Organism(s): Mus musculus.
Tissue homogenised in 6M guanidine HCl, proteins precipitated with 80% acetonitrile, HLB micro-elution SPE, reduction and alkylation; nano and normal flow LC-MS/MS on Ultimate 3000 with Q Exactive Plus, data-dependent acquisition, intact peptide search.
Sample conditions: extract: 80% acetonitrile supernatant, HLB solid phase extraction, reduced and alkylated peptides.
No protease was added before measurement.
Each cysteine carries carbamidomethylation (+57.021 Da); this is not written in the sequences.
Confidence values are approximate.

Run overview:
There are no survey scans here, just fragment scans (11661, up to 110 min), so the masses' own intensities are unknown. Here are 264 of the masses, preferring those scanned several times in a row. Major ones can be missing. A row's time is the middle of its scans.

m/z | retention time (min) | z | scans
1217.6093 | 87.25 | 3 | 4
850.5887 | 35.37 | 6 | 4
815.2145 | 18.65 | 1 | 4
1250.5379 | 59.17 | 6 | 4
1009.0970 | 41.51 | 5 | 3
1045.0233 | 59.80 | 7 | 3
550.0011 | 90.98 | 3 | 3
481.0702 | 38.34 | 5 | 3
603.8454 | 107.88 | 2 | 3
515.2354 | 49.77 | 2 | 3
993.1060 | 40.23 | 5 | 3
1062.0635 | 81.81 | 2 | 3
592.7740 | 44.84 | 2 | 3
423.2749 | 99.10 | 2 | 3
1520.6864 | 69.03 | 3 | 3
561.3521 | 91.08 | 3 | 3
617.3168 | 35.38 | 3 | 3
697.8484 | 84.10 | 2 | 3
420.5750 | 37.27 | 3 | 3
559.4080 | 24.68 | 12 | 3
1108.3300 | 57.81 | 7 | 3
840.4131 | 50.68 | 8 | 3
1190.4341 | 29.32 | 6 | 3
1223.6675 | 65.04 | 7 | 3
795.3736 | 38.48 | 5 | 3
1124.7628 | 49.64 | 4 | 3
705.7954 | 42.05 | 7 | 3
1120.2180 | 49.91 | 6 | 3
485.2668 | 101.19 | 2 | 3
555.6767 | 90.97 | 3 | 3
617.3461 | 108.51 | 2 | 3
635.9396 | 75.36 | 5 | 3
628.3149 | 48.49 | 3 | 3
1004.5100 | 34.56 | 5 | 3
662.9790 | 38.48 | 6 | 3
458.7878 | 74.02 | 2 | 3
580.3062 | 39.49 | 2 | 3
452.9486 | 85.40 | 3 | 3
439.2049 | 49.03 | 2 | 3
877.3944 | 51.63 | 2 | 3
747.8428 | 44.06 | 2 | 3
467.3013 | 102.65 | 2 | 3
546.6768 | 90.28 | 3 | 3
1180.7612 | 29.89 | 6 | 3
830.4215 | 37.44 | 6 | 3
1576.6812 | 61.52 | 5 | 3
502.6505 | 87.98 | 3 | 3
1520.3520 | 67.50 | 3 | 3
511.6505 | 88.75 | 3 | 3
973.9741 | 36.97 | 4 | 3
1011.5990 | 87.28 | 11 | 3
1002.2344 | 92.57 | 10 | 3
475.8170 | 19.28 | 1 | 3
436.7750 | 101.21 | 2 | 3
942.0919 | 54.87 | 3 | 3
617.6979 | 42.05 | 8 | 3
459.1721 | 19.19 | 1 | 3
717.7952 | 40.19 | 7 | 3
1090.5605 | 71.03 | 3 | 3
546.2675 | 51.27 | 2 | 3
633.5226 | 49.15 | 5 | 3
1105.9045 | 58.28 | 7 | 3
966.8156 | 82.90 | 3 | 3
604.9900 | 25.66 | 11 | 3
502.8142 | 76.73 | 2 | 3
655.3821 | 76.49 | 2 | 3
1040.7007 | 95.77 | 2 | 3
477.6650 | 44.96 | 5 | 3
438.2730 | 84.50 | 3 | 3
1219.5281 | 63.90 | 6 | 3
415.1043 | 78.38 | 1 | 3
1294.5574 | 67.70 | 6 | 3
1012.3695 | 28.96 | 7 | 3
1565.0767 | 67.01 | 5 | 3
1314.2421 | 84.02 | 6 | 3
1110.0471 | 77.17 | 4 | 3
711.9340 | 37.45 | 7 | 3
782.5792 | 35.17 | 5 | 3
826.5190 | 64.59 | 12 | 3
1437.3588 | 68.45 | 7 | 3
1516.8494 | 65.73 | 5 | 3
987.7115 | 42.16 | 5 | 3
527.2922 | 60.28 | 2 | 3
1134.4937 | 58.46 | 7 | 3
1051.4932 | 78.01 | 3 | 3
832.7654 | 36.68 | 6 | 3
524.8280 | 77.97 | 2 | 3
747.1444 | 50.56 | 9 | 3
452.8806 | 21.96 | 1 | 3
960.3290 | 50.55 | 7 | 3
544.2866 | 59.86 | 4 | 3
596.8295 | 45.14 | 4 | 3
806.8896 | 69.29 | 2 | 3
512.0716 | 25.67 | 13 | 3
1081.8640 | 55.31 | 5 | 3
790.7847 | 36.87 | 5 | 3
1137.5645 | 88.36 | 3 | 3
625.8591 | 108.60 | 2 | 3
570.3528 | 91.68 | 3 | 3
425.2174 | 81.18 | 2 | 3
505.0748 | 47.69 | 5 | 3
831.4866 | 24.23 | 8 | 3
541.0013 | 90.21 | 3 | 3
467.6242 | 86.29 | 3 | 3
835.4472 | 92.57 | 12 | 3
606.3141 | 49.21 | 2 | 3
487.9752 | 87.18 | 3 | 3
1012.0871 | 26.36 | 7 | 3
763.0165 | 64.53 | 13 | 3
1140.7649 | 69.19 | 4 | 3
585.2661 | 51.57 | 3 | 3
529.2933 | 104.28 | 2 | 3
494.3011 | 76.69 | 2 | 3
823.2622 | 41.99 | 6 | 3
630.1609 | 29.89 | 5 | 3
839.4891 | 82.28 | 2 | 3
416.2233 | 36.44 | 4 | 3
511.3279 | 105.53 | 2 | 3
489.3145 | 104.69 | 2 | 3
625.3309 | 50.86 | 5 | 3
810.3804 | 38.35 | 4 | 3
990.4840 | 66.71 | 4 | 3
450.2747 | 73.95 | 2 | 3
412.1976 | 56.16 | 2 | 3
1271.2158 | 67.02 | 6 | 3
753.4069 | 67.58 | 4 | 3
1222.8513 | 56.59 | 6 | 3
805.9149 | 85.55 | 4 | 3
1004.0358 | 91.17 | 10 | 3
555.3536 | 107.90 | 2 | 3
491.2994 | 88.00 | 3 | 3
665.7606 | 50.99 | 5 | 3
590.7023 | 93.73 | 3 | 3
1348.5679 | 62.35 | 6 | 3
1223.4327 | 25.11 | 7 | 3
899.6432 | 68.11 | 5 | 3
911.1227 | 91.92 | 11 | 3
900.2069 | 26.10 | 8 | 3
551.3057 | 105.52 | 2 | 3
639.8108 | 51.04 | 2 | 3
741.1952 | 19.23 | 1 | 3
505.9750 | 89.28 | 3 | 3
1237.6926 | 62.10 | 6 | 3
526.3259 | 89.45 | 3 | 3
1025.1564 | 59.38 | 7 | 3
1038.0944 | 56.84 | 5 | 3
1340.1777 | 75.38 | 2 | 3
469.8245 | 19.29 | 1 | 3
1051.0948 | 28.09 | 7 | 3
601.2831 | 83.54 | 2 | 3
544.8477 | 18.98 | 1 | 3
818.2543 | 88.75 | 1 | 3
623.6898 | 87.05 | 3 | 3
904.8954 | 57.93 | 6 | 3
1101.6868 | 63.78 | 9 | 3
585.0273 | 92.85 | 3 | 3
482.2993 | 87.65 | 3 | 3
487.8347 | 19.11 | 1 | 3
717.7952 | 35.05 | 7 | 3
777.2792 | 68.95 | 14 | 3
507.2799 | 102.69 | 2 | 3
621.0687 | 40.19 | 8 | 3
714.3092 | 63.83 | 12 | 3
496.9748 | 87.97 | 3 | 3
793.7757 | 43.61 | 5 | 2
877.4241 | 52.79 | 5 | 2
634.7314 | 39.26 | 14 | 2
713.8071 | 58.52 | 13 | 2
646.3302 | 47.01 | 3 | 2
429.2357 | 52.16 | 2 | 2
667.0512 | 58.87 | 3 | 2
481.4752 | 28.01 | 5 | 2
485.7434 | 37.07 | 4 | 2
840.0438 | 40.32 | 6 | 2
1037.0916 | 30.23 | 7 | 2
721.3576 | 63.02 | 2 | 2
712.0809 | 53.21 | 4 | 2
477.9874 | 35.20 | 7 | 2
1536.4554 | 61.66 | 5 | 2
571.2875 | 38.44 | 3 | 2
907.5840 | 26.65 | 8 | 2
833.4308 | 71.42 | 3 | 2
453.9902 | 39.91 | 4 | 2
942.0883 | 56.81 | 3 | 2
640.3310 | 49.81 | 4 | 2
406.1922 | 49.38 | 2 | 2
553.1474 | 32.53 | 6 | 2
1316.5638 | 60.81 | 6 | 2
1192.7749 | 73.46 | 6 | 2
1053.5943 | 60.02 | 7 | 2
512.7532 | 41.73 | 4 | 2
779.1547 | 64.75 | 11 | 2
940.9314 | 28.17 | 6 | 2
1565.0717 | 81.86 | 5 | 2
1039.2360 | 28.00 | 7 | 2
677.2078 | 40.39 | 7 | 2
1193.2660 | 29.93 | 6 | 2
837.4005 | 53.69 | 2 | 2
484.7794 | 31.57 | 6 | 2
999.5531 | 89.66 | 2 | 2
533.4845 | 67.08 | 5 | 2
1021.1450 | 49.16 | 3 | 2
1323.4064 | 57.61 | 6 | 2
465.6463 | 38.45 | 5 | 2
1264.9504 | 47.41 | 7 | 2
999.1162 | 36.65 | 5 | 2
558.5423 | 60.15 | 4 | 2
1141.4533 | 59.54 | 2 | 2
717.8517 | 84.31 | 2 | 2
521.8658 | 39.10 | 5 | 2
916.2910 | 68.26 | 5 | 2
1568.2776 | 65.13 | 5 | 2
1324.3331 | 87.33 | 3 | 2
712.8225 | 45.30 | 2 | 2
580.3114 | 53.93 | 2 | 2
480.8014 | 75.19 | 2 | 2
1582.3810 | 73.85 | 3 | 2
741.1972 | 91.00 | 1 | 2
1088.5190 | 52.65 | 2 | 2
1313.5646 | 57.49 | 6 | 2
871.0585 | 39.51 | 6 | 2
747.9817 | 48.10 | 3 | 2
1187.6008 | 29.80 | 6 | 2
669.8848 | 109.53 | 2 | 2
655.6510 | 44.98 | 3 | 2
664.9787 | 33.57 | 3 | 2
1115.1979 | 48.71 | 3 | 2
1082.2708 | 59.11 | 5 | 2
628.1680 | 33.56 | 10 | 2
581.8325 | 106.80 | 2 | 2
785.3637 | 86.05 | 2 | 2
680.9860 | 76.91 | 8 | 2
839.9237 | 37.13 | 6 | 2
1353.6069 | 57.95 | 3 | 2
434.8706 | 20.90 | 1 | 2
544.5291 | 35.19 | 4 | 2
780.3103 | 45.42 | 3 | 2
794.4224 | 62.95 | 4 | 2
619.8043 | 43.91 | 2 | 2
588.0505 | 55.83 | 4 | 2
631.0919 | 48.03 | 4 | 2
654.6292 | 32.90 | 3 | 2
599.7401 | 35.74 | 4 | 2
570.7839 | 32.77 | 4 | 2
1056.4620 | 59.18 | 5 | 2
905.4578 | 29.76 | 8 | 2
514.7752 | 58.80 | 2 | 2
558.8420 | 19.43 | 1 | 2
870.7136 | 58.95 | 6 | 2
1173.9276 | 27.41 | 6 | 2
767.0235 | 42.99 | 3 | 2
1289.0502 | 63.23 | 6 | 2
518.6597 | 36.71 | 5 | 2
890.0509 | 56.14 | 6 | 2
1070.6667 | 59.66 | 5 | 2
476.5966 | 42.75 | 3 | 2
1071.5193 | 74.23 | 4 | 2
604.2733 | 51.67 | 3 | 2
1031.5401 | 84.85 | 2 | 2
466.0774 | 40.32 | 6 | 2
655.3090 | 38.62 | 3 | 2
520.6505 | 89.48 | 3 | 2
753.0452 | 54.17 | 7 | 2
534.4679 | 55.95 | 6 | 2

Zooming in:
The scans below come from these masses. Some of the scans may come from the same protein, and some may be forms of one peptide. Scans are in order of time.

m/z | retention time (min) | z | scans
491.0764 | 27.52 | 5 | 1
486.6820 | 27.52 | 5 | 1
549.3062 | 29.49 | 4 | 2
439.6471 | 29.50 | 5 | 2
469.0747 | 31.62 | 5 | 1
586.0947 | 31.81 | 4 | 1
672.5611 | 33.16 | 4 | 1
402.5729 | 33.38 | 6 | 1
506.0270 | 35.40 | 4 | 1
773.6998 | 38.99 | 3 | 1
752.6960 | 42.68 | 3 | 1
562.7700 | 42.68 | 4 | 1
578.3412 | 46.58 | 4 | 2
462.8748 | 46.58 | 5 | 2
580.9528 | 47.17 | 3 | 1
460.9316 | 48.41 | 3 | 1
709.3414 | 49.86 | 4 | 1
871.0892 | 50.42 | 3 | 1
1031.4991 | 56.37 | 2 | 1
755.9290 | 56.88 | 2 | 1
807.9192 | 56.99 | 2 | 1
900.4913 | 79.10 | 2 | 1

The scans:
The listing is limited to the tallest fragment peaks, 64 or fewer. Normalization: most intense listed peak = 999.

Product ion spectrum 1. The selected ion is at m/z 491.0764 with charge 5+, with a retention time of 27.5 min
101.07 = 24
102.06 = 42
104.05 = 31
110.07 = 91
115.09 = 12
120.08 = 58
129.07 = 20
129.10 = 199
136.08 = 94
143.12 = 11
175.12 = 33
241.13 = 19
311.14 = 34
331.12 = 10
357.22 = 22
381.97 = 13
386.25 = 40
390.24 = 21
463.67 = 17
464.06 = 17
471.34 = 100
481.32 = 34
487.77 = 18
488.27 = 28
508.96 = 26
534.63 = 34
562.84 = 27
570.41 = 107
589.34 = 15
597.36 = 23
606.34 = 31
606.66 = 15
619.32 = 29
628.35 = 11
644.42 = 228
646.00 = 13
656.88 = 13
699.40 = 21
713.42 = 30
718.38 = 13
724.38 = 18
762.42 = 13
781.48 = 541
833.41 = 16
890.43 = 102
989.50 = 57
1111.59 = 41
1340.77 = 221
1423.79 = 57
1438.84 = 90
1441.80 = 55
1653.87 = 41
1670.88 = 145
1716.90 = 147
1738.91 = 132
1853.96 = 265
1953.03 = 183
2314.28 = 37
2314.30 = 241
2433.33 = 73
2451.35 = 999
Leading candidate: TRKIVDGRVVSETNDTRVLRH, 0.90
Protein: Keratin, type I cytoskeletal 18 (Krt18, P05784) (or a close relative)
What each peak is: [(781.48, "y6"), (1111.59, "y9"), (1738.91, "y15"), (1853.96, "y16"), (1953.03, "y17"), (386.25, "b3"), (713.42, "b6"), (357.22, "b6^2+"), (562.84, "b10^2+"), (1340.77, "b12"), (1441.80, "b13"), (1670.88, "b15"), (241.13, "b2-NH3"), (481.32, "b4-H2O"), (597.36, "b11-H2O^2+"), (1423.79, "b13-H2O"), (1653.87, "b15-NH3"), (2451.35, "precursor"), (331.12, "int TND"), (102.06, "immonium E"), (110.07, "immonium H")]

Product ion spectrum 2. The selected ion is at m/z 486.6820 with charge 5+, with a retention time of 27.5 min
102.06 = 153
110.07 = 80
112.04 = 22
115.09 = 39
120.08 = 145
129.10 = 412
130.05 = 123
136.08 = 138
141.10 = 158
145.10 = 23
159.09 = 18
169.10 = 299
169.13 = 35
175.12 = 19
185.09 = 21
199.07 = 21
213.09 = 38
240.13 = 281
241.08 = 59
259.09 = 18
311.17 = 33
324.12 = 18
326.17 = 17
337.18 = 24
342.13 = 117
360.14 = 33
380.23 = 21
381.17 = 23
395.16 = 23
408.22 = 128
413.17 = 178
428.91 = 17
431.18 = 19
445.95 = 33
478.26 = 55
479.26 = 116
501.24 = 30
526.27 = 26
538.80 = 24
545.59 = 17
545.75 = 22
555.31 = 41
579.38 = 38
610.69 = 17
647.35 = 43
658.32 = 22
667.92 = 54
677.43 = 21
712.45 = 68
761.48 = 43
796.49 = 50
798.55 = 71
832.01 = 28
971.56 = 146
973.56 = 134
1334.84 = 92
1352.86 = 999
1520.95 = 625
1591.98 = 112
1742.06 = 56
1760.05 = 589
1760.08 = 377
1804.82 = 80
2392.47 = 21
Leading candidate: (ac)-SETAPAAPAAPAPVEKTPVKKKAK, 0.90
Protein: Histone H1.3 (H1-3, P43277)
What each peak is: [(798.55, "y7"), (1352.86, "y12"), (712.45, "y13^2+"), (1520.95, "y14"), (1591.98, "y15"), (796.49, "y15^2+"), (832.01, "y16^2+"), (1760.08, "y17"), (130.05, "b1"), (259.09, "b2"), (360.14, "b3"), (431.18, "b4"), (129.10, "y1-H2O"), (1334.84, "y12-H2O"), (667.92, "y12-H2O^2+"), (1742.06, "y17-H2O"), (241.08, "b2-H2O"), (342.13, "b3-H2O"), (413.17, "b4-H2O"), (102.06, "a1"), (141.10, "int AP-CO"), (169.10, "int AP"), (240.13, "int APA"), (311.17, "int APAA"), (326.17, "int PVE"), (337.18, "int PAAP"), (408.22, "int PAAPA"), (479.26, "int PAAPAA"), (555.31, "int PVEKT")]

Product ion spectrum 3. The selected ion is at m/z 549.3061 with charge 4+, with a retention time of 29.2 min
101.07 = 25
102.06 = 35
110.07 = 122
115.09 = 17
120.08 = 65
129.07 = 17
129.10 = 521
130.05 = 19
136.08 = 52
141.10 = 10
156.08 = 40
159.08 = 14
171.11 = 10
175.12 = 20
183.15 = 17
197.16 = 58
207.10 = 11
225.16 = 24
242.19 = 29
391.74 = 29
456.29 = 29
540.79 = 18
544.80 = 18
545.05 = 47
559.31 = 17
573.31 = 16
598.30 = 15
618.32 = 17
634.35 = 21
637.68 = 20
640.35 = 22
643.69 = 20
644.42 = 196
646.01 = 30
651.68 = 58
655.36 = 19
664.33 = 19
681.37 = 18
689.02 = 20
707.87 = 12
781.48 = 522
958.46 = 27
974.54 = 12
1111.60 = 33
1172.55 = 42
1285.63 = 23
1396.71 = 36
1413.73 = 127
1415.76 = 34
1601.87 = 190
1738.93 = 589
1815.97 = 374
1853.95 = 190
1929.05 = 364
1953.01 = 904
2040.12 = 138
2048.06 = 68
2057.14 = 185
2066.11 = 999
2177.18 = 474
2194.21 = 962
Against scan 1, the neutral mass is about 257.15 Da lighter. Shared peaks include scan 1's y6, y9, y15, y16 and y17. Moved by the same mass: that scan's b15 to 1413.73 (b13 here).
Leading candidate: KIVDGRVVSETNDTRVLRH, 0.90
Protein: Keratin, type I cytoskeletal 18 (Krt18, P05784) (or a close relative)
What each peak is: [(156.08, "y1"), (781.48, "y6"), (1111.60, "y9"), (664.33, "y11^2+"), (1738.93, "y15"), (1853.95, "y16"), (1953.01, "y17"), (651.68, "y17^3+"), (2066.11, "y18"), (242.19, "b2"), (456.29, "b4"), (1413.73, "b13"), (225.16, "b2-NH3"), (1396.71, "b13-NH3"), (544.80, "precursor-H2O^4+"), (545.05, "precursor-NH3^4+"), (2194.21, "precursor"), (102.06, "immonium E"), (110.07, "immonium H")]

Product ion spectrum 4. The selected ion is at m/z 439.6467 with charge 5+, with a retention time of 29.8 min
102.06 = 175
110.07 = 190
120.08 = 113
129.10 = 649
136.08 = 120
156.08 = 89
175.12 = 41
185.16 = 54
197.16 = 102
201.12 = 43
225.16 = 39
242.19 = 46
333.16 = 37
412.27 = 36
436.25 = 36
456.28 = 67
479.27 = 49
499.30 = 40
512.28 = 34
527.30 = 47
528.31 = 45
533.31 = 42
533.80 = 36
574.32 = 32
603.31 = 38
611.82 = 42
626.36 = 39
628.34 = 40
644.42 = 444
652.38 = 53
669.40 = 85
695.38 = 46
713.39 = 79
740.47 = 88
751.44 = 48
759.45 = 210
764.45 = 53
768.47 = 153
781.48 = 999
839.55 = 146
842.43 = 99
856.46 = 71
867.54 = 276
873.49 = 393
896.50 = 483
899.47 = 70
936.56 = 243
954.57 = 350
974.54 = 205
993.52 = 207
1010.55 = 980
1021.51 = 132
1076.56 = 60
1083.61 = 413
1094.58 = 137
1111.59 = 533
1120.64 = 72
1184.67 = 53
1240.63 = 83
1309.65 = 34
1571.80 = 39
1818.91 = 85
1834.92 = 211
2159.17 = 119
The same neutral mass as scan 3, in a different charge state. Shared peaks include that scan's b2, b4, y1, y6 and y9.
Leading candidate: KIVDGRVVSETNDTRVLRH, 0.99
Protein: Keratin, type I cytoskeletal 18 (Krt18, P05784) (or a close relative)
What each peak is: [(156.08, "y1"), (781.48, "y6"), (896.50, "y7"), (1010.55, "y8"), (1111.59, "y9"), (1240.63, "y10"), (242.19, "b2"), (456.28, "b4"), (669.40, "b6"), (768.47, "b7"), (867.54, "b8"), (954.57, "b9"), (1083.61, "b10"), (1184.67, "b11"), (628.34, "b17^3+"), (764.45, "y6-NH3"), (993.52, "y8-NH3"), (611.82, "y10-H2O^2+"), (225.16, "b2-NH3"), (652.38, "b6-NH3"), (751.44, "b7-NH3"), (936.56, "b9-H2O"), (533.80, "b10-NH3^2+"), (740.47, "a7"), (839.55, "a8"), (436.25, "precursor-NH3^5+"), (412.27, "int GRVV"), (102.06, "immonium E"), (110.07, "immonium H")]

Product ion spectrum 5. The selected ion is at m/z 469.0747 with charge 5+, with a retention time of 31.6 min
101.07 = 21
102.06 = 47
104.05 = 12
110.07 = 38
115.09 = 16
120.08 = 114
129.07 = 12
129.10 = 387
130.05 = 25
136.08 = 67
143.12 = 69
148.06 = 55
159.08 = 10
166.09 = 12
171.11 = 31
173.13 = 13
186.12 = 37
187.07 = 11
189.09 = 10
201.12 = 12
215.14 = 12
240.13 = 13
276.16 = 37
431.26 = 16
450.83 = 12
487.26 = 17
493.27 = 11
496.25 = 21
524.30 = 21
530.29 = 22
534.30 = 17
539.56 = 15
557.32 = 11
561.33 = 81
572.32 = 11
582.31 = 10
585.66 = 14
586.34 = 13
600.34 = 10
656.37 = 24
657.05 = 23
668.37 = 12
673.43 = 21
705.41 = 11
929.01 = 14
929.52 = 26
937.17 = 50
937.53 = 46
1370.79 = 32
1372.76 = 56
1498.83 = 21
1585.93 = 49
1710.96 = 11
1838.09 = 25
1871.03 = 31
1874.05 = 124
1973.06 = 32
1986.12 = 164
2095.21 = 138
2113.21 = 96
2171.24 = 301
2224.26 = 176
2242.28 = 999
Leading candidate: VAGKGETLSKAQKQELGKLVKE, 0.90
Protein: RIKEN cDNA 5430402E10 gene (5430402E10Rik, Q9D3N5)
What each peak is: [(148.06, "y1"), (276.16, "y2"), (673.43, "y6"), (1370.79, "y12"), (1585.93, "y14"), (1986.12, "y18"), (705.41, "y19^3+"), (2171.24, "y20"), (2242.28, "y21"), (171.11, "b2"), (130.05, "y1-H2O"), (2224.26, "y21-H2O"), (143.12, "a2"), (129.07, "int AG"), (159.08, "int GE-CO"), (173.13, "int LS-CO"), (186.12, "int GK"), (187.07, "int GE"), (201.12, "int LS"), (215.14, "int TL"), (101.07, "immonium Q"), (102.06, "immonium E")]

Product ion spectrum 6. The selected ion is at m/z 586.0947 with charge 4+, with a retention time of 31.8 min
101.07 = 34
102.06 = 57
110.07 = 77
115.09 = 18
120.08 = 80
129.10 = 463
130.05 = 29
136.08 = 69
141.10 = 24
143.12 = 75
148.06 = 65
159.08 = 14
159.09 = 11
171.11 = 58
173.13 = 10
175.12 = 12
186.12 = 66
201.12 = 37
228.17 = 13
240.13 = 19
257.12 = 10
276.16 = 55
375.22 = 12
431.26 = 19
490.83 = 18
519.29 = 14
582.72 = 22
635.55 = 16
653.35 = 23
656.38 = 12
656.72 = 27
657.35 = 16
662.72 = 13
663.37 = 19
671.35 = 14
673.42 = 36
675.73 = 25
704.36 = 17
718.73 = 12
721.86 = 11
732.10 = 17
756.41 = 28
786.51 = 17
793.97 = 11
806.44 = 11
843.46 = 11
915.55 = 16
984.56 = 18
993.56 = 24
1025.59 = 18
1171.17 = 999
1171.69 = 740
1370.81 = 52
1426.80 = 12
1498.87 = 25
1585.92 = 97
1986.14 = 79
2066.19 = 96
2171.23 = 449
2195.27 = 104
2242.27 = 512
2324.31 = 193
The same neutral mass as scan 5, at another charge and at about the same time. Shared peaks include scan 5's b2, y1, y2, y6, y14, y18, y20 and y21.
Leading candidate: VAGKGETLSKAQKQELGKLVKE, 0.99
Protein: RIKEN cDNA 5430402E10 gene (5430402E10Rik, Q9D3N5)
What each peak is: [(148.06, "y1"), (276.16, "y2"), (375.22, "y3"), (673.42, "y6"), (786.51, "y7"), (915.55, "y8"), (1585.92, "y14"), (1986.14, "y18"), (993.56, "y18^2+"), (662.72, "y18^3+"), (2171.23, "y20"), (2242.27, "y21"), (171.11, "b2"), (843.46, "b9"), (1426.80, "b14"), (519.29, "b15^3+"), (656.38, "b19^3+"), (2066.19, "b20"), (732.10, "b21^3+"), (130.05, "y1-H2O"), (1025.59, "y9-H2O"), (984.56, "y18-H2O^2+"), (143.12, "a2"), (1171.17, "precursor^2+"), (173.13, "int LS-CO"), (186.12, "int GK"), (201.12, "int LS"), (228.17, "int VK"), (101.07, "immonium Q"), (102.06, "immonium E")]

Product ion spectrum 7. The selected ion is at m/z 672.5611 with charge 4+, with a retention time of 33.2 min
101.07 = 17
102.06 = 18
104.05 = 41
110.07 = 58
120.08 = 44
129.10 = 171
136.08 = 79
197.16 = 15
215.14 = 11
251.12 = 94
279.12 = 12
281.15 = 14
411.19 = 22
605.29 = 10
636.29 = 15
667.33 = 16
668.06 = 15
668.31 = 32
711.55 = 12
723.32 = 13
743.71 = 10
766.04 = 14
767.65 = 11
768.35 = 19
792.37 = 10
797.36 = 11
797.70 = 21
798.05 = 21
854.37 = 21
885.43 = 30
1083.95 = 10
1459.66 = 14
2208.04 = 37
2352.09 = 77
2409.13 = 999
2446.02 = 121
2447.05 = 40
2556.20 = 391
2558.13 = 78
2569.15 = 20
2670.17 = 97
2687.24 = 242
Leading candidate: KIYDGGARTEDDEQSHPTKYDYV, 0.60
Protein: Claudin-18 (Cldn18, P56857), if the peptide is right
What each peak is: [(281.15, "y2"), (885.43, "y7"), (723.32, "y19^3+"), (2446.02, "y21"), (854.37, "y14-H2O^2+"), (668.06, "precursor-H2O^4+"), (668.31, "precursor-NH3^4+"), (101.07, "immonium Q"), (102.06, "immonium E"), (110.07, "immonium H"), (136.08, "immonium Y")]

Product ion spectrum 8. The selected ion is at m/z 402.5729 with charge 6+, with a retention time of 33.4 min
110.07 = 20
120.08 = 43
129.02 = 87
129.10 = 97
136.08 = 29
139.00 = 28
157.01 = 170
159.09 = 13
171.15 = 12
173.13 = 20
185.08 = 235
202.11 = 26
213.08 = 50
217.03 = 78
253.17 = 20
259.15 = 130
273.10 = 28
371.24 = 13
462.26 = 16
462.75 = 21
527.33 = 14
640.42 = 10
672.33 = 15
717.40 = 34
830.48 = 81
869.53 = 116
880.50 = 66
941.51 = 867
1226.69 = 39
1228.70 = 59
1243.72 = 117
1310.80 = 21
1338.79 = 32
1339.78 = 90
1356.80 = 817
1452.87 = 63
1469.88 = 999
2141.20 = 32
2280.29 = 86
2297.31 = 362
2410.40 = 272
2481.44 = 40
Leading candidate: IRTLREGDLKRLEKRREEL, 0.99
Protein: Protein disulfide-isomerase A5 (Pdia5, Q921X9)
What each peak is: [(830.48, "y6"), (1228.70, "y9"), (1356.80, "y10"), (1469.88, "y11"), (2141.20, "y17"), (2297.31, "y18"), (371.24, "b3"), (640.42, "b5"), (941.51, "b8"), (1338.79, "b11"), (1339.78, "y10-NH3"), (1452.87, "y11-NH3"), (2280.29, "y18-NH3"), (253.17, "b2-NH3"), (462.26, "b8-H2O^2+"), (462.75, "b8-NH3^2+"), (1310.80, "a11"), (2410.40, "precursor"), (527.33, "int KRLE")]

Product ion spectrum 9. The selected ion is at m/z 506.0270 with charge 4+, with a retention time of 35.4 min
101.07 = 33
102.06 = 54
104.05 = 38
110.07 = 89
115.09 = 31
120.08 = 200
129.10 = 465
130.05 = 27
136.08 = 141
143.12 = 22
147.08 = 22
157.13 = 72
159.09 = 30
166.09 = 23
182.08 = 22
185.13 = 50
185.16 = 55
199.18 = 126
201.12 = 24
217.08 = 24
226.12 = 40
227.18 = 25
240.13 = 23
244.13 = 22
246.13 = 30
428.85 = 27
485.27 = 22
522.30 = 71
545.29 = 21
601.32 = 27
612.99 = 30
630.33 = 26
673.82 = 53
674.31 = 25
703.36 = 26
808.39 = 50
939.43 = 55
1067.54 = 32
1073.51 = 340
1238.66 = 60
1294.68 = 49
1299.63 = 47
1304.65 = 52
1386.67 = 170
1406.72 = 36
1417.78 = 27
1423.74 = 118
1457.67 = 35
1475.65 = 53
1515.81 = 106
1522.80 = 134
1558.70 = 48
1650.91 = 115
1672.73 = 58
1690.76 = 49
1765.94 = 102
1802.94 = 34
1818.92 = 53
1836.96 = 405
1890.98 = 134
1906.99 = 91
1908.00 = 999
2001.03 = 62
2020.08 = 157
Leading candidate: IAADKVEKVKMNGDLRAY, 0.99
Protein: RIKEN cDNA 5430402E10 gene (5430402E10Rik, Q9D3N5)
What each peak is: [(182.08, "y1"), (522.30, "y4"), (808.39, "y7"), (939.43, "y8"), (1067.54, "y9"), (1294.68, "y11"), (1423.74, "y12"), (1522.80, "y13"), (1650.91, "y14"), (1765.94, "y15"), (1836.96, "y16"), (612.99, "y16^3+"), (1908.00, "y17"), (185.13, "b2"), (1406.72, "y12-NH3"), (703.36, "y12-H2O^2+"), (1818.92, "y16-H2O"), (1890.98, "y17-NH3"), (157.13, "a2"), (244.13, "int DK"), (102.06, "immonium E"), (104.05, "immonium M"), (136.08, "immonium Y")]

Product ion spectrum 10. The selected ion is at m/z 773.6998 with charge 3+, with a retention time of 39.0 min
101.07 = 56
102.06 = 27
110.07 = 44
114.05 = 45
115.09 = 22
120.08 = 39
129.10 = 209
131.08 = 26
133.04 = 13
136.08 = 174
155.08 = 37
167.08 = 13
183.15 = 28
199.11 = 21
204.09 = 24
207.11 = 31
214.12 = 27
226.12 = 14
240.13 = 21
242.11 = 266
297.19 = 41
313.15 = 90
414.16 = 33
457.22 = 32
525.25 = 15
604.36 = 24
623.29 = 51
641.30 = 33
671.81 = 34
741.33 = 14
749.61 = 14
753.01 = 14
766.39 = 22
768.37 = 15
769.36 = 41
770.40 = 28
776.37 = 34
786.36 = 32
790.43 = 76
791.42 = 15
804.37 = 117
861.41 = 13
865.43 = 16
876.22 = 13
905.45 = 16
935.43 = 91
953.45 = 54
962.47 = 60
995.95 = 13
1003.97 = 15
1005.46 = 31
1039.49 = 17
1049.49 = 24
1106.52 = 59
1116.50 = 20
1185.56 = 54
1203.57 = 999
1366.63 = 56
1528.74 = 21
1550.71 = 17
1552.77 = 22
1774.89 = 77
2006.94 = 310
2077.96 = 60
Leading candidate: (ac)-AQAPAKCPSYPGSGDGEMGKLR, 0.99
Protein: GDP-mannose 4,6 dehydratase (Gmds, Q8K0C9)
What each peak is: [(604.36, "y5"), (790.43, "y7"), (905.45, "y8"), (962.47, "y9"), (1049.49, "y10"), (525.25, "y10^2+"), (1106.52, "y11"), (1203.57, "y12"), (1366.63, "y13"), (1550.71, "y15"), (2006.94, "y19"), (1003.97, "y19^2+"), (2077.96, "y20"), (1039.49, "y20^2+"), (114.05, "b1"), (242.11, "b2"), (313.15, "b3"), (769.36, "b7"), (953.45, "b9"), (1116.50, "b10"), (1185.56, "y12-H2O"), (935.43, "b9-H2O"), (214.12, "a2"), (155.08, "int PG"), (240.13, "int APA"), (297.19, "int PAK"), (414.16, "int PGSGD"), (457.22, "int PAKC"), (641.30, "int PAKCPS"), (101.07, "immonium Q"), (102.06, "immonium E"), (133.04, "immonium C(cam)"), (136.08, "immonium Y")]

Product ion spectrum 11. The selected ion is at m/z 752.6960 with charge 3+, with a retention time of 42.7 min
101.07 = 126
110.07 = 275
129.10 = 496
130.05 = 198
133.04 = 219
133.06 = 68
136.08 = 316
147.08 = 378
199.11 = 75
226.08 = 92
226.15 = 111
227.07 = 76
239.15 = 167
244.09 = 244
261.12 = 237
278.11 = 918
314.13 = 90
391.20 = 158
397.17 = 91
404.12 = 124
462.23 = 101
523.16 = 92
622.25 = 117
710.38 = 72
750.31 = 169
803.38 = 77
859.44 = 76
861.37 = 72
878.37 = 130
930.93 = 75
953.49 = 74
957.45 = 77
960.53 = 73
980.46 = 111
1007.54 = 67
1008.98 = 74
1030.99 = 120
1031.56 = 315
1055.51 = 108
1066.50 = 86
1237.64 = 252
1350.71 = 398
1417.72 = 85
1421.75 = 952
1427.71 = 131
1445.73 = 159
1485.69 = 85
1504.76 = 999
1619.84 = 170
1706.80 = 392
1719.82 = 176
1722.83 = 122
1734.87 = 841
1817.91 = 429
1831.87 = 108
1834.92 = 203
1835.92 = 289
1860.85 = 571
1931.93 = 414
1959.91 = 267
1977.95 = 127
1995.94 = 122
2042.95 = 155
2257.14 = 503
Leading candidate: YNIPKENIQHLAPTDTCNQ, 0.99
Protein: RIKEN cDNA 5430402E10 gene (5430402E10Rik, Q9D3N5)
What each peak is: [(147.08, "y1"), (261.12, "y2"), (278.11, "b2"), (391.20, "b3"), (1237.64, "b10"), (1350.71, "b11"), (1421.75, "b12"), (1619.84, "b14"), (1734.87, "b15"), (1835.92, "b16"), (1995.94, "b17"), (1055.51, "b18^2+"), (130.05, "y1-NH3"), (244.09, "y2-NH3"), (404.12, "y3-NH3"), (1817.91, "b16-H2O"), (1977.95, "b17-H2O"), (199.11, "int PT"), (226.15, "int PK"), (314.13, "int PTD"), (710.38, "int PKENIQ"), (101.07, "immonium Q"), (110.07, "immonium H"), (133.04, "immonium C(cam)"), (136.08, "immonium Y")]

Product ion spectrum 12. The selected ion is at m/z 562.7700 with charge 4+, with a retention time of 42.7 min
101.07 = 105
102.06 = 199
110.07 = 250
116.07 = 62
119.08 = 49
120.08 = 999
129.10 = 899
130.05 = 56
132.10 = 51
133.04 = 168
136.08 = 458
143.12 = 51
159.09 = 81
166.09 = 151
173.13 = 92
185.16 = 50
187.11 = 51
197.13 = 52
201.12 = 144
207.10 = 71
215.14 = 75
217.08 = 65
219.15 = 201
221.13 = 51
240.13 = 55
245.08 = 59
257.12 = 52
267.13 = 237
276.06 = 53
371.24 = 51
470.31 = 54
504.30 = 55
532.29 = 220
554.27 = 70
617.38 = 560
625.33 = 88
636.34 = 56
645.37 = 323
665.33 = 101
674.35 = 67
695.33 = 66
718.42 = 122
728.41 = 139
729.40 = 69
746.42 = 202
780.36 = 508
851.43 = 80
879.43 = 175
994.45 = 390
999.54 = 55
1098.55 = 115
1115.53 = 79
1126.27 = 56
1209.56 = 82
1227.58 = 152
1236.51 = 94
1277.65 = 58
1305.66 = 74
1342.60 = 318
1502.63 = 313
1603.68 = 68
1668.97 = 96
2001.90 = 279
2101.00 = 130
Leading candidate: FVREITCDEGCQKMKVTF, 0.99
Protein: Odorant-binding protein 1b (Obp1b, A2AEP0)
What each peak is: [(166.09, "y1"), (267.13, "y2"), (625.33, "y5"), (1098.55, "y9"), (1227.58, "y10"), (1342.60, "y11"), (1502.63, "y12"), (1603.68, "y13"), (2001.90, "y16"), (2101.00, "y17"), (532.29, "b4"), (645.37, "b5"), (746.42, "b6"), (1209.56, "y10-H2O"), (728.41, "b6-H2O"), (219.15, "a2"), (718.42, "a6"), (101.07, "immonium Q"), (102.06, "immonium E"), (120.08, "immonium F"), (133.04, "immonium C(cam)")]

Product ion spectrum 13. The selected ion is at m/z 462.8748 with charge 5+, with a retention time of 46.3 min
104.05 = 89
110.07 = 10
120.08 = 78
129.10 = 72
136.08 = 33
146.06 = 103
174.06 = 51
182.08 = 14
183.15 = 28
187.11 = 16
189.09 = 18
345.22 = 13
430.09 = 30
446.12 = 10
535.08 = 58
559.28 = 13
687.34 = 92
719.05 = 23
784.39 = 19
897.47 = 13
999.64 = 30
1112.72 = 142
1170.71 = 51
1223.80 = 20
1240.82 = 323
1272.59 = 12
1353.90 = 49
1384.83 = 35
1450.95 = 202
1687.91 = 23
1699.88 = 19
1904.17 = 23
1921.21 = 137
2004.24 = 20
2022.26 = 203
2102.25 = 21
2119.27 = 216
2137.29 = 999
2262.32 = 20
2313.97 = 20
Leading candidate: (ac)-MDTSRVQPIKLARVTKVLGR, 0.90
Protein: Small ribosomal subunit protein eS28 (Rps28, P62858)
What each peak is: [(345.22, "y3"), (999.64, "y9"), (1112.72, "y10"), (1240.82, "y11"), (1353.90, "y12"), (1450.95, "y13"), (1921.21, "y17"), (2022.26, "y18"), (2137.29, "y19"), (174.06, "b1"), (1223.80, "y11-NH3"), (1904.17, "y17-NH3"), (2004.24, "y18-H2O"), (2119.27, "y19-H2O"), (146.06, "a1"), (189.09, "int TS"), (104.05, "immonium M")]

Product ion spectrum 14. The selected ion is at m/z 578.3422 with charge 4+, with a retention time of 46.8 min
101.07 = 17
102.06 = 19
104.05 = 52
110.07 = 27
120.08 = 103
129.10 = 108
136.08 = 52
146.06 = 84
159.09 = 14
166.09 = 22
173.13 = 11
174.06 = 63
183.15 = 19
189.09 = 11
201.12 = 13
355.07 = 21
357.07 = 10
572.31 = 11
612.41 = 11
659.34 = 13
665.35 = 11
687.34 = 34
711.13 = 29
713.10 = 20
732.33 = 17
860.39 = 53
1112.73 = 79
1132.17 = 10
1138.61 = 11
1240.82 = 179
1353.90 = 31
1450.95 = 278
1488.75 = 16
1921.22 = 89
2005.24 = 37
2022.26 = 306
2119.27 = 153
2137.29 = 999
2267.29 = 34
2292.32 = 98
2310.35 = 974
The same neutral mass as scan 13, at another charge. Recurring here: scan 13's b1, y10, y11, y12, y13, y17, y18 and y19.
Leading candidate: (ac)-MDTSRVQPIKLARVTKVLGR, 0.90
Protein: Small ribosomal subunit protein eS28 (Rps28, P62858)
What each peak is: [(1112.73, "y10"), (1240.82, "y11"), (1353.90, "y12"), (1450.95, "y13"), (1921.22, "y17"), (2022.26, "y18"), (2137.29, "y19"), (713.10, "y19^3+"), (174.06, "b1"), (732.33, "b6"), (860.39, "b7"), (2005.24, "y18-NH3"), (2119.27, "y19-H2O"), (146.06, "a1"), (2310.35, "precursor"), (173.13, "int VT-CO"), (189.09, "int TS"), (201.12, "int VT"), (104.05, "immonium M")]

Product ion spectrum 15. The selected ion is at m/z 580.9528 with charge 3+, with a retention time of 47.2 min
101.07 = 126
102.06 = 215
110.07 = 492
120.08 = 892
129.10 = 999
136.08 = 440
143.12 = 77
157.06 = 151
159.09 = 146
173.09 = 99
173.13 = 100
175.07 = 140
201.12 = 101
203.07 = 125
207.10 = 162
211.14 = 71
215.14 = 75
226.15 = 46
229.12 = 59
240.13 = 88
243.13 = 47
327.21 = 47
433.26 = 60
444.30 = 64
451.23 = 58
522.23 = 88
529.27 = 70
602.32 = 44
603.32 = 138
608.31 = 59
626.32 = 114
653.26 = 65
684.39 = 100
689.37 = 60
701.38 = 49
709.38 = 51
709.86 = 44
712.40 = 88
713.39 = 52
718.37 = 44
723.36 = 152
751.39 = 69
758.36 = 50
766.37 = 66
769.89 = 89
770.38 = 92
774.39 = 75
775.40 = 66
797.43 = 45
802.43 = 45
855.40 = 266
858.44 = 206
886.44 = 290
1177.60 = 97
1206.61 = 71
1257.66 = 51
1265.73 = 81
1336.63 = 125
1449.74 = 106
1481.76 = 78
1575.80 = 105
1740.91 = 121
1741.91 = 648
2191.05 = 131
Leading candidate: SDGLRPPYPTADHMLA, 0.90
Protein: Junction plakoglobin (Jup, Q02257)
What each peak is: [(758.36, "y7"), (855.40, "y8"), (1481.76, "y13"), (769.89, "y14^2+"), (203.07, "b2"), (529.27, "b5"), (626.32, "b6"), (886.44, "b8"), (608.31, "b6-H2O"), (175.07, "a2"), (858.44, "a8"), (327.21, "int GLR"), (522.23, "int PTADH"), (110.07, "immonium H"), (136.08, "immonium Y")]

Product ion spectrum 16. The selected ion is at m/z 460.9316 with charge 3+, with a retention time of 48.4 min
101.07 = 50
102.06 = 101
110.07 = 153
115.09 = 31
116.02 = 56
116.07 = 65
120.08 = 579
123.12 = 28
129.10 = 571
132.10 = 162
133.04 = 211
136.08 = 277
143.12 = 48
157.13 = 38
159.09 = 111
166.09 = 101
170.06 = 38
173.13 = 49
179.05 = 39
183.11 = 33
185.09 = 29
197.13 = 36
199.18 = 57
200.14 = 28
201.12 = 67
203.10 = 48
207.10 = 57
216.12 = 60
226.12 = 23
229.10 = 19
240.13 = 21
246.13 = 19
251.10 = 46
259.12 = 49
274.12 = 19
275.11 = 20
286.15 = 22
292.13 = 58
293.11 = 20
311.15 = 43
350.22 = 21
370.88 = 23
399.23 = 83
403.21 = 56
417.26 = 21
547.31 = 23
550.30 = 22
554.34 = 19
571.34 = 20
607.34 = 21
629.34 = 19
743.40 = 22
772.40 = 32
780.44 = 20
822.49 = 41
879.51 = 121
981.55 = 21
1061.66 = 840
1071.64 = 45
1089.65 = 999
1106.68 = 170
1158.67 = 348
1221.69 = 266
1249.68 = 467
Leading candidate: ERLPIGRGPLCL, 0.99
Protein: Lacrein (Gm1553, Q66VB7)
What each peak is: [(132.10, "y1"), (292.13, "y2"), (286.15, "b2"), (399.23, "b3"), (822.49, "b7"), (879.51, "b8"), (1089.65, "b10"), (1249.68, "b11"), (274.12, "y2-H2O"), (240.13, "b4-NH3^2+"), (1071.64, "b10-H2O"), (102.06, "a1"), (1061.66, "a10"), (1221.69, "a11"), (133.04, "immonium C(cam)")]

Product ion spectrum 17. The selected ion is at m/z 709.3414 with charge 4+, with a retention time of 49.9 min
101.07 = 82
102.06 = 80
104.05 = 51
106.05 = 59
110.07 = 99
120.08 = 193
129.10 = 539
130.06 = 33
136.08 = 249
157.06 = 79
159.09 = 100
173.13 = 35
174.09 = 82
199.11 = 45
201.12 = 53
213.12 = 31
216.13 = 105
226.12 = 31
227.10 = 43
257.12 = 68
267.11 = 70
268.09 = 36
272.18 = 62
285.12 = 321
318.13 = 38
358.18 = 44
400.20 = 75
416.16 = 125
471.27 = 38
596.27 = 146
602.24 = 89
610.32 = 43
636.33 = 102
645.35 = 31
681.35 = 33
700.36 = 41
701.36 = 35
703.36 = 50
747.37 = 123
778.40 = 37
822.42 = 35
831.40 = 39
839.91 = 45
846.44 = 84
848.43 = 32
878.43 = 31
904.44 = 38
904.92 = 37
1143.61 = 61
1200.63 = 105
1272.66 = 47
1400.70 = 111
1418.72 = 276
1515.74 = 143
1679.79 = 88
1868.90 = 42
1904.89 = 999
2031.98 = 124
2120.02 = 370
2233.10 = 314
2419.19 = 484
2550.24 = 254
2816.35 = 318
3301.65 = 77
Leading candidate: (pyro)-QQMWITKQEYDEAGPSIVHRKCF, 0.90
Protein: Actin, alpha skeletal muscle (Acta1, P68134)
What each peak is: [(610.32, "y4"), (747.37, "y5"), (846.44, "y6"), (1143.61, "y9"), (1200.63, "y10"), (636.33, "y11^2+"), (1400.70, "y12"), (1515.74, "y13"), (839.91, "y14^2+"), (904.44, "y15^2+"), (831.40, "y14-NH3^2+"), (226.12, "int AGP"), (102.06, "immonium E"), (104.05, "immonium M"), (110.07, "immonium H"), (120.08, "immonium F"), (136.08, "immonium Y"), (159.09, "immonium W")]

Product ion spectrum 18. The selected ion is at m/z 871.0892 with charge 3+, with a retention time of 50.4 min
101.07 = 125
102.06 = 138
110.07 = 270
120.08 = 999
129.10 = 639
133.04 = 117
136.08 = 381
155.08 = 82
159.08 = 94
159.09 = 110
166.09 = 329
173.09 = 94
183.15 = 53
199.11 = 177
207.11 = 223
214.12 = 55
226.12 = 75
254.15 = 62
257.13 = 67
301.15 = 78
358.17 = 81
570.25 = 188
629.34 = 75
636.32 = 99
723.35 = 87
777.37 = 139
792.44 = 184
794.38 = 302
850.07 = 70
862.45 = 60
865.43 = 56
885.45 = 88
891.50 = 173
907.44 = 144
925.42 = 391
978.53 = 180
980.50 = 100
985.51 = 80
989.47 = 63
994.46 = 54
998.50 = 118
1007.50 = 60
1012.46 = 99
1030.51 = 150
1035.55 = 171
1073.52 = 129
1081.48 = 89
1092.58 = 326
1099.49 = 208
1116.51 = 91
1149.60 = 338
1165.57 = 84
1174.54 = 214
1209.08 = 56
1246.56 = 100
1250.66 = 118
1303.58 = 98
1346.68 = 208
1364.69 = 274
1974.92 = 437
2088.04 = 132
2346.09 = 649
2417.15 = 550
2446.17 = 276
Leading candidate: unidentified

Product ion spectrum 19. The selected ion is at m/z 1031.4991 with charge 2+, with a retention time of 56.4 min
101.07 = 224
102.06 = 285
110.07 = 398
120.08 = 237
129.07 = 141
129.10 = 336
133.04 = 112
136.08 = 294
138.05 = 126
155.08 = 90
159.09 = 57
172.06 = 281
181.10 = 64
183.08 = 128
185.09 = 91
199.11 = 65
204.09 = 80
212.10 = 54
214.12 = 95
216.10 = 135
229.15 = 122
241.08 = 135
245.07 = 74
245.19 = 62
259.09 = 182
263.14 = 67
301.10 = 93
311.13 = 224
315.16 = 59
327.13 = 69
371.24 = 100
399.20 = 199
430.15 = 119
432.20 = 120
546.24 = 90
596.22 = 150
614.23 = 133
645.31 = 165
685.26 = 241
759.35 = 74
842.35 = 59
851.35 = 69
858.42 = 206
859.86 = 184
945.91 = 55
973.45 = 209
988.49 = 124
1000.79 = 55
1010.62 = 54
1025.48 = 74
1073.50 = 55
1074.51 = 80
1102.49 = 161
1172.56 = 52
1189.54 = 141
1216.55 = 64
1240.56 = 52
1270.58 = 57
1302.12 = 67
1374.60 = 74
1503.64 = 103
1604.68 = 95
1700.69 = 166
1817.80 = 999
Leading candidate: FFHNVNVDESGQETNVIL, 0.99
Protein: RIKEN cDNA 5430402E10 gene (5430402E10Rik, Q9D3N5)
What each peak is: [(245.19, "y2"), (432.20, "b3"), (546.24, "b4"), (645.31, "b5"), (759.35, "b6"), (858.42, "b7"), (973.45, "b8"), (1102.49, "b9"), (1189.54, "b10"), (1374.60, "b12"), (1503.64, "b13"), (1604.68, "b14"), (859.86, "b15^2+"), (1817.80, "b16"), (1700.69, "b15-H2O"), (851.35, "b15-NH3^2+"), (315.16, "int TNV"), (101.07, "immonium Q"), (102.06, "immonium E"), (110.07, "immonium H"), (120.08, "immonium F")]

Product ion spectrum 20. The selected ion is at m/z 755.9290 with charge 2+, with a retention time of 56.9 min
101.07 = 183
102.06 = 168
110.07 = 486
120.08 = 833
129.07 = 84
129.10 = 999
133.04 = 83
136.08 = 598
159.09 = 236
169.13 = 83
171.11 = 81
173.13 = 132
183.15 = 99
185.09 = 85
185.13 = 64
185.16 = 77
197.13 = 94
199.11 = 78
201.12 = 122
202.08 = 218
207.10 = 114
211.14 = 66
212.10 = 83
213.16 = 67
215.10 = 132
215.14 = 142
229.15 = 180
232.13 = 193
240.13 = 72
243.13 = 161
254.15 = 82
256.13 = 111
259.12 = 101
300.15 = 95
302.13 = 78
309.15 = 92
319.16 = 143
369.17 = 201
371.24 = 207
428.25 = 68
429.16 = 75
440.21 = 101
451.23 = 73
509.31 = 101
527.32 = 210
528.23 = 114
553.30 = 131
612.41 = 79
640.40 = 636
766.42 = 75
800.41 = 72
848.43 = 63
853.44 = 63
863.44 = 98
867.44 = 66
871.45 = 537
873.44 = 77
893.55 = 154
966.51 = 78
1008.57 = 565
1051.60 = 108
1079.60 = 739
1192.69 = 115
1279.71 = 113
Leading candidate: LEGKVLPGVDALSNV, 0.99
Protein: Phosphoglycerate kinase 1 (Pgk1, P09411)
What each peak is: [(232.13, "y2"), (319.16, "y3"), (871.45, "y9"), (243.13, "b2"), (300.15, "b3"), (428.25, "b4"), (527.32, "b5"), (640.40, "b6"), (893.55, "b9"), (1008.57, "b10"), (1079.60, "b11"), (1192.69, "b12"), (1279.71, "b13"), (215.10, "y2-NH3"), (302.13, "y3-NH3"), (853.44, "y9-H2O"), (966.51, "y10-H2O"), (509.31, "b5-H2O"), (215.14, "a2"), (612.41, "a6"), (254.15, "int PGV"), (369.17, "int PGVD"), (440.21, "int PGVDA"), (553.30, "int PGVDAL"), (102.06, "immonium E")]

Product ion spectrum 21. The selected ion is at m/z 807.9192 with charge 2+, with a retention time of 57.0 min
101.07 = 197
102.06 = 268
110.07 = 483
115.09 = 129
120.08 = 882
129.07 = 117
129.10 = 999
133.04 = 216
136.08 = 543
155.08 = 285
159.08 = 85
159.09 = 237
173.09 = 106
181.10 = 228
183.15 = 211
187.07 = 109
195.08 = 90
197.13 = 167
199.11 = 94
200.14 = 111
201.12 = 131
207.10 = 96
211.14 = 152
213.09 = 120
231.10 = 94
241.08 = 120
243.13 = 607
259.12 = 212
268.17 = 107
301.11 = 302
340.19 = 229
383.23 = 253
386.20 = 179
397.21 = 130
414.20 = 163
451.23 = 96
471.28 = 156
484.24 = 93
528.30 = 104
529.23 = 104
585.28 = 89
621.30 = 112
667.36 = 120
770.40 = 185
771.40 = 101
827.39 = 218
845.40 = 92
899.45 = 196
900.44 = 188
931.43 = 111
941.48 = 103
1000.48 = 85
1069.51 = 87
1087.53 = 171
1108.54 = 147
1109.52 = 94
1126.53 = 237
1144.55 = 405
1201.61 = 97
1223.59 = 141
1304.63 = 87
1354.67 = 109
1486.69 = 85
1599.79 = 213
Leading candidate: ADNIDKIETSGPLEL, 0.90
Protein: Odorant-binding protein 1b (Obp1b, A2AEP0)
What each peak is: [(471.28, "y4"), (528.30, "y5"), (1201.61, "y11"), (187.07, "b2"), (301.11, "b3"), (414.20, "b4"), (529.23, "b5"), (770.40, "b7"), (899.45, "b8"), (1000.48, "b9"), (1087.53, "b10"), (1144.55, "b11"), (621.30, "b12^2+"), (1354.67, "b13"), (243.13, "y2-H2O"), (1069.51, "b10-H2O"), (1126.53, "b11-H2O"), (1223.59, "b12-H2O"), (159.08, "a2"), (386.20, "a4"), (268.17, "int GPL"), (340.19, "int PLE"), (397.21, "int GPLE"), (102.06, "immonium E")]

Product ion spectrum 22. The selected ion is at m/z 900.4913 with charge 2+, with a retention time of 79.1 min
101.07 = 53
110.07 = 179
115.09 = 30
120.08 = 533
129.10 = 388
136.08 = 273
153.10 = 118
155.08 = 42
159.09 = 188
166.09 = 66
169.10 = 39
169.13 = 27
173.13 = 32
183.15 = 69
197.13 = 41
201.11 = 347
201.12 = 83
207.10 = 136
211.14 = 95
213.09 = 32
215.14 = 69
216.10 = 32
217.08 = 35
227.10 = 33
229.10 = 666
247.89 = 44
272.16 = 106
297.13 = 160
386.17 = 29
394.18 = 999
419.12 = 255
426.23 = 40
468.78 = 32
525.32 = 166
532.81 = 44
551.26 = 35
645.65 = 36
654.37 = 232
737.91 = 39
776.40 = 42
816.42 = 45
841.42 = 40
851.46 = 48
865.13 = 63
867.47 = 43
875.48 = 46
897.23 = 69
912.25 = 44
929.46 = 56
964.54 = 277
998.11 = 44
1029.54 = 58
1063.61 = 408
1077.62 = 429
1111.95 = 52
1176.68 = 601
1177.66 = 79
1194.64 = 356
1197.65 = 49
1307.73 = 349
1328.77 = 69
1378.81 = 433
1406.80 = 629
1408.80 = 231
Leading candidate: LPIGRGPLCLVMVPMF, 0.98
Protein: Lacrein (Gm1553, Q66VB7)
What each peak is: [(166.09, "y1"), (297.13, "y2"), (394.18, "y3"), (211.14, "b2"), (964.54, "b9"), (1077.62, "b10"), (1176.68, "b11"), (1307.73, "b12"), (654.37, "b12^2+"), (1406.80, "b13"), (183.15, "a2"), (1378.81, "a13"), (155.08, "int GP"), (169.13, "int VP-CO"), (197.13, "int VP"), (201.11, "int PM-CO"), (229.10, "int PM"), (120.08, "immonium F")]

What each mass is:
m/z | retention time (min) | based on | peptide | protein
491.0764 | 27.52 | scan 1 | TRKIVDGRVVSETNDTRVLRH | Krt18 (or a close relative)
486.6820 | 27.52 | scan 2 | (ac)-SETAPAAPAAPAPVEKTPVKKKAK | H1-3
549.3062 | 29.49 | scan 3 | KIVDGRVVSETNDTRVLRH | Krt18 (or a close relative)
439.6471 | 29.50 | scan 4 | KIVDGRVVSETNDTRVLRH | Krt18 (or a close relative)
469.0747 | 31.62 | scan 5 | VAGKGETLSKAQKQELGKLVKE | RIKEN cDNA 5430402E10 gene (Q9D3N5)
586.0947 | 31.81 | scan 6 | VAGKGETLSKAQKQELGKLVKE | RIKEN cDNA 5430402E10 gene (Q9D3N5)
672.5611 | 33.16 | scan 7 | KIYDGGARTEDDEQSHPTKYDYV (uncertain) | Cldn18, if the peptide is right
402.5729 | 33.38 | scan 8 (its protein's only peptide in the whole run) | IRTLREGDLKRLEKRREEL | Pdia5 (rests on one peptide)
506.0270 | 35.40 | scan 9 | IAADKVEKVKMNGDLRAY | RIKEN cDNA 5430402E10 gene (Q9D3N5)
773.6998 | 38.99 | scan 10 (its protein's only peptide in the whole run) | (ac)-AQAPAKCPSYPGSGDGEMGKLR | Gmds (rests on one peptide)
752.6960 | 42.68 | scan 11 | YNIPKENIQHLAPTDTCNQ | RIKEN cDNA 5430402E10 gene (Q9D3N5)
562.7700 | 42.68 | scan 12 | FVREITCDEGCQKMKVTF | Obp1b
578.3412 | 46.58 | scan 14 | (ac)-MDTSRVQPIKLARVTKVLGR | Rps28
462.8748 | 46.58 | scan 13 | (ac)-MDTSRVQPIKLARVTKVLGR | Rps28
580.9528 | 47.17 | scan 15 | SDGLRPPYPTADHMLA | Jup
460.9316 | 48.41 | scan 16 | ERLPIGRGPLCL | Lacrein (Q66VB7)
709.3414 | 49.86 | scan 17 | (pyro)-QQMWITKQEYDEAGPSIVHRKCF | Acta1
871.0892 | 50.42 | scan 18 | unknown | -
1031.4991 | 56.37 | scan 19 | FFHNVNVDESGQETNVIL | RIKEN cDNA 5430402E10 gene (Q9D3N5)
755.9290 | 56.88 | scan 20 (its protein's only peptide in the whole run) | LEGKVLPGVDALSNV | Pgk1 (rests on one peptide)
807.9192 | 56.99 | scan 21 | ADNIDKIETSGPLEL | Obp1b
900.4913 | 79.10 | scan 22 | LPIGRGPLCLVMVPMF | Lacrein (Q66VB7)

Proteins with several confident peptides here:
- Scans 1, 3 and 4: 2 peptides of Keratin, type I cytoskeletal 18 (Krt18, P05784). These scans cover residues 403-423 of its 423 residues.
- Scans 5, 6, 9, 11 and 19: 4 peptides of RIKEN cDNA 5430402E10 gene (5430402E10Rik, Q9D3N5). These scans cover residues 37-54 and 115-173 of its 173 residues.
- Scans 12 and 21: 2 peptides of Odorant-binding protein 1b (Obp1b, A2AEP0). These scans cover residues 36-68 of its 171 residues.
- Scans 16 and 22: 2 peptides of Lacrein (Gm1553, Q66VB7). These scans cover residues 77-94 of its 94 residues.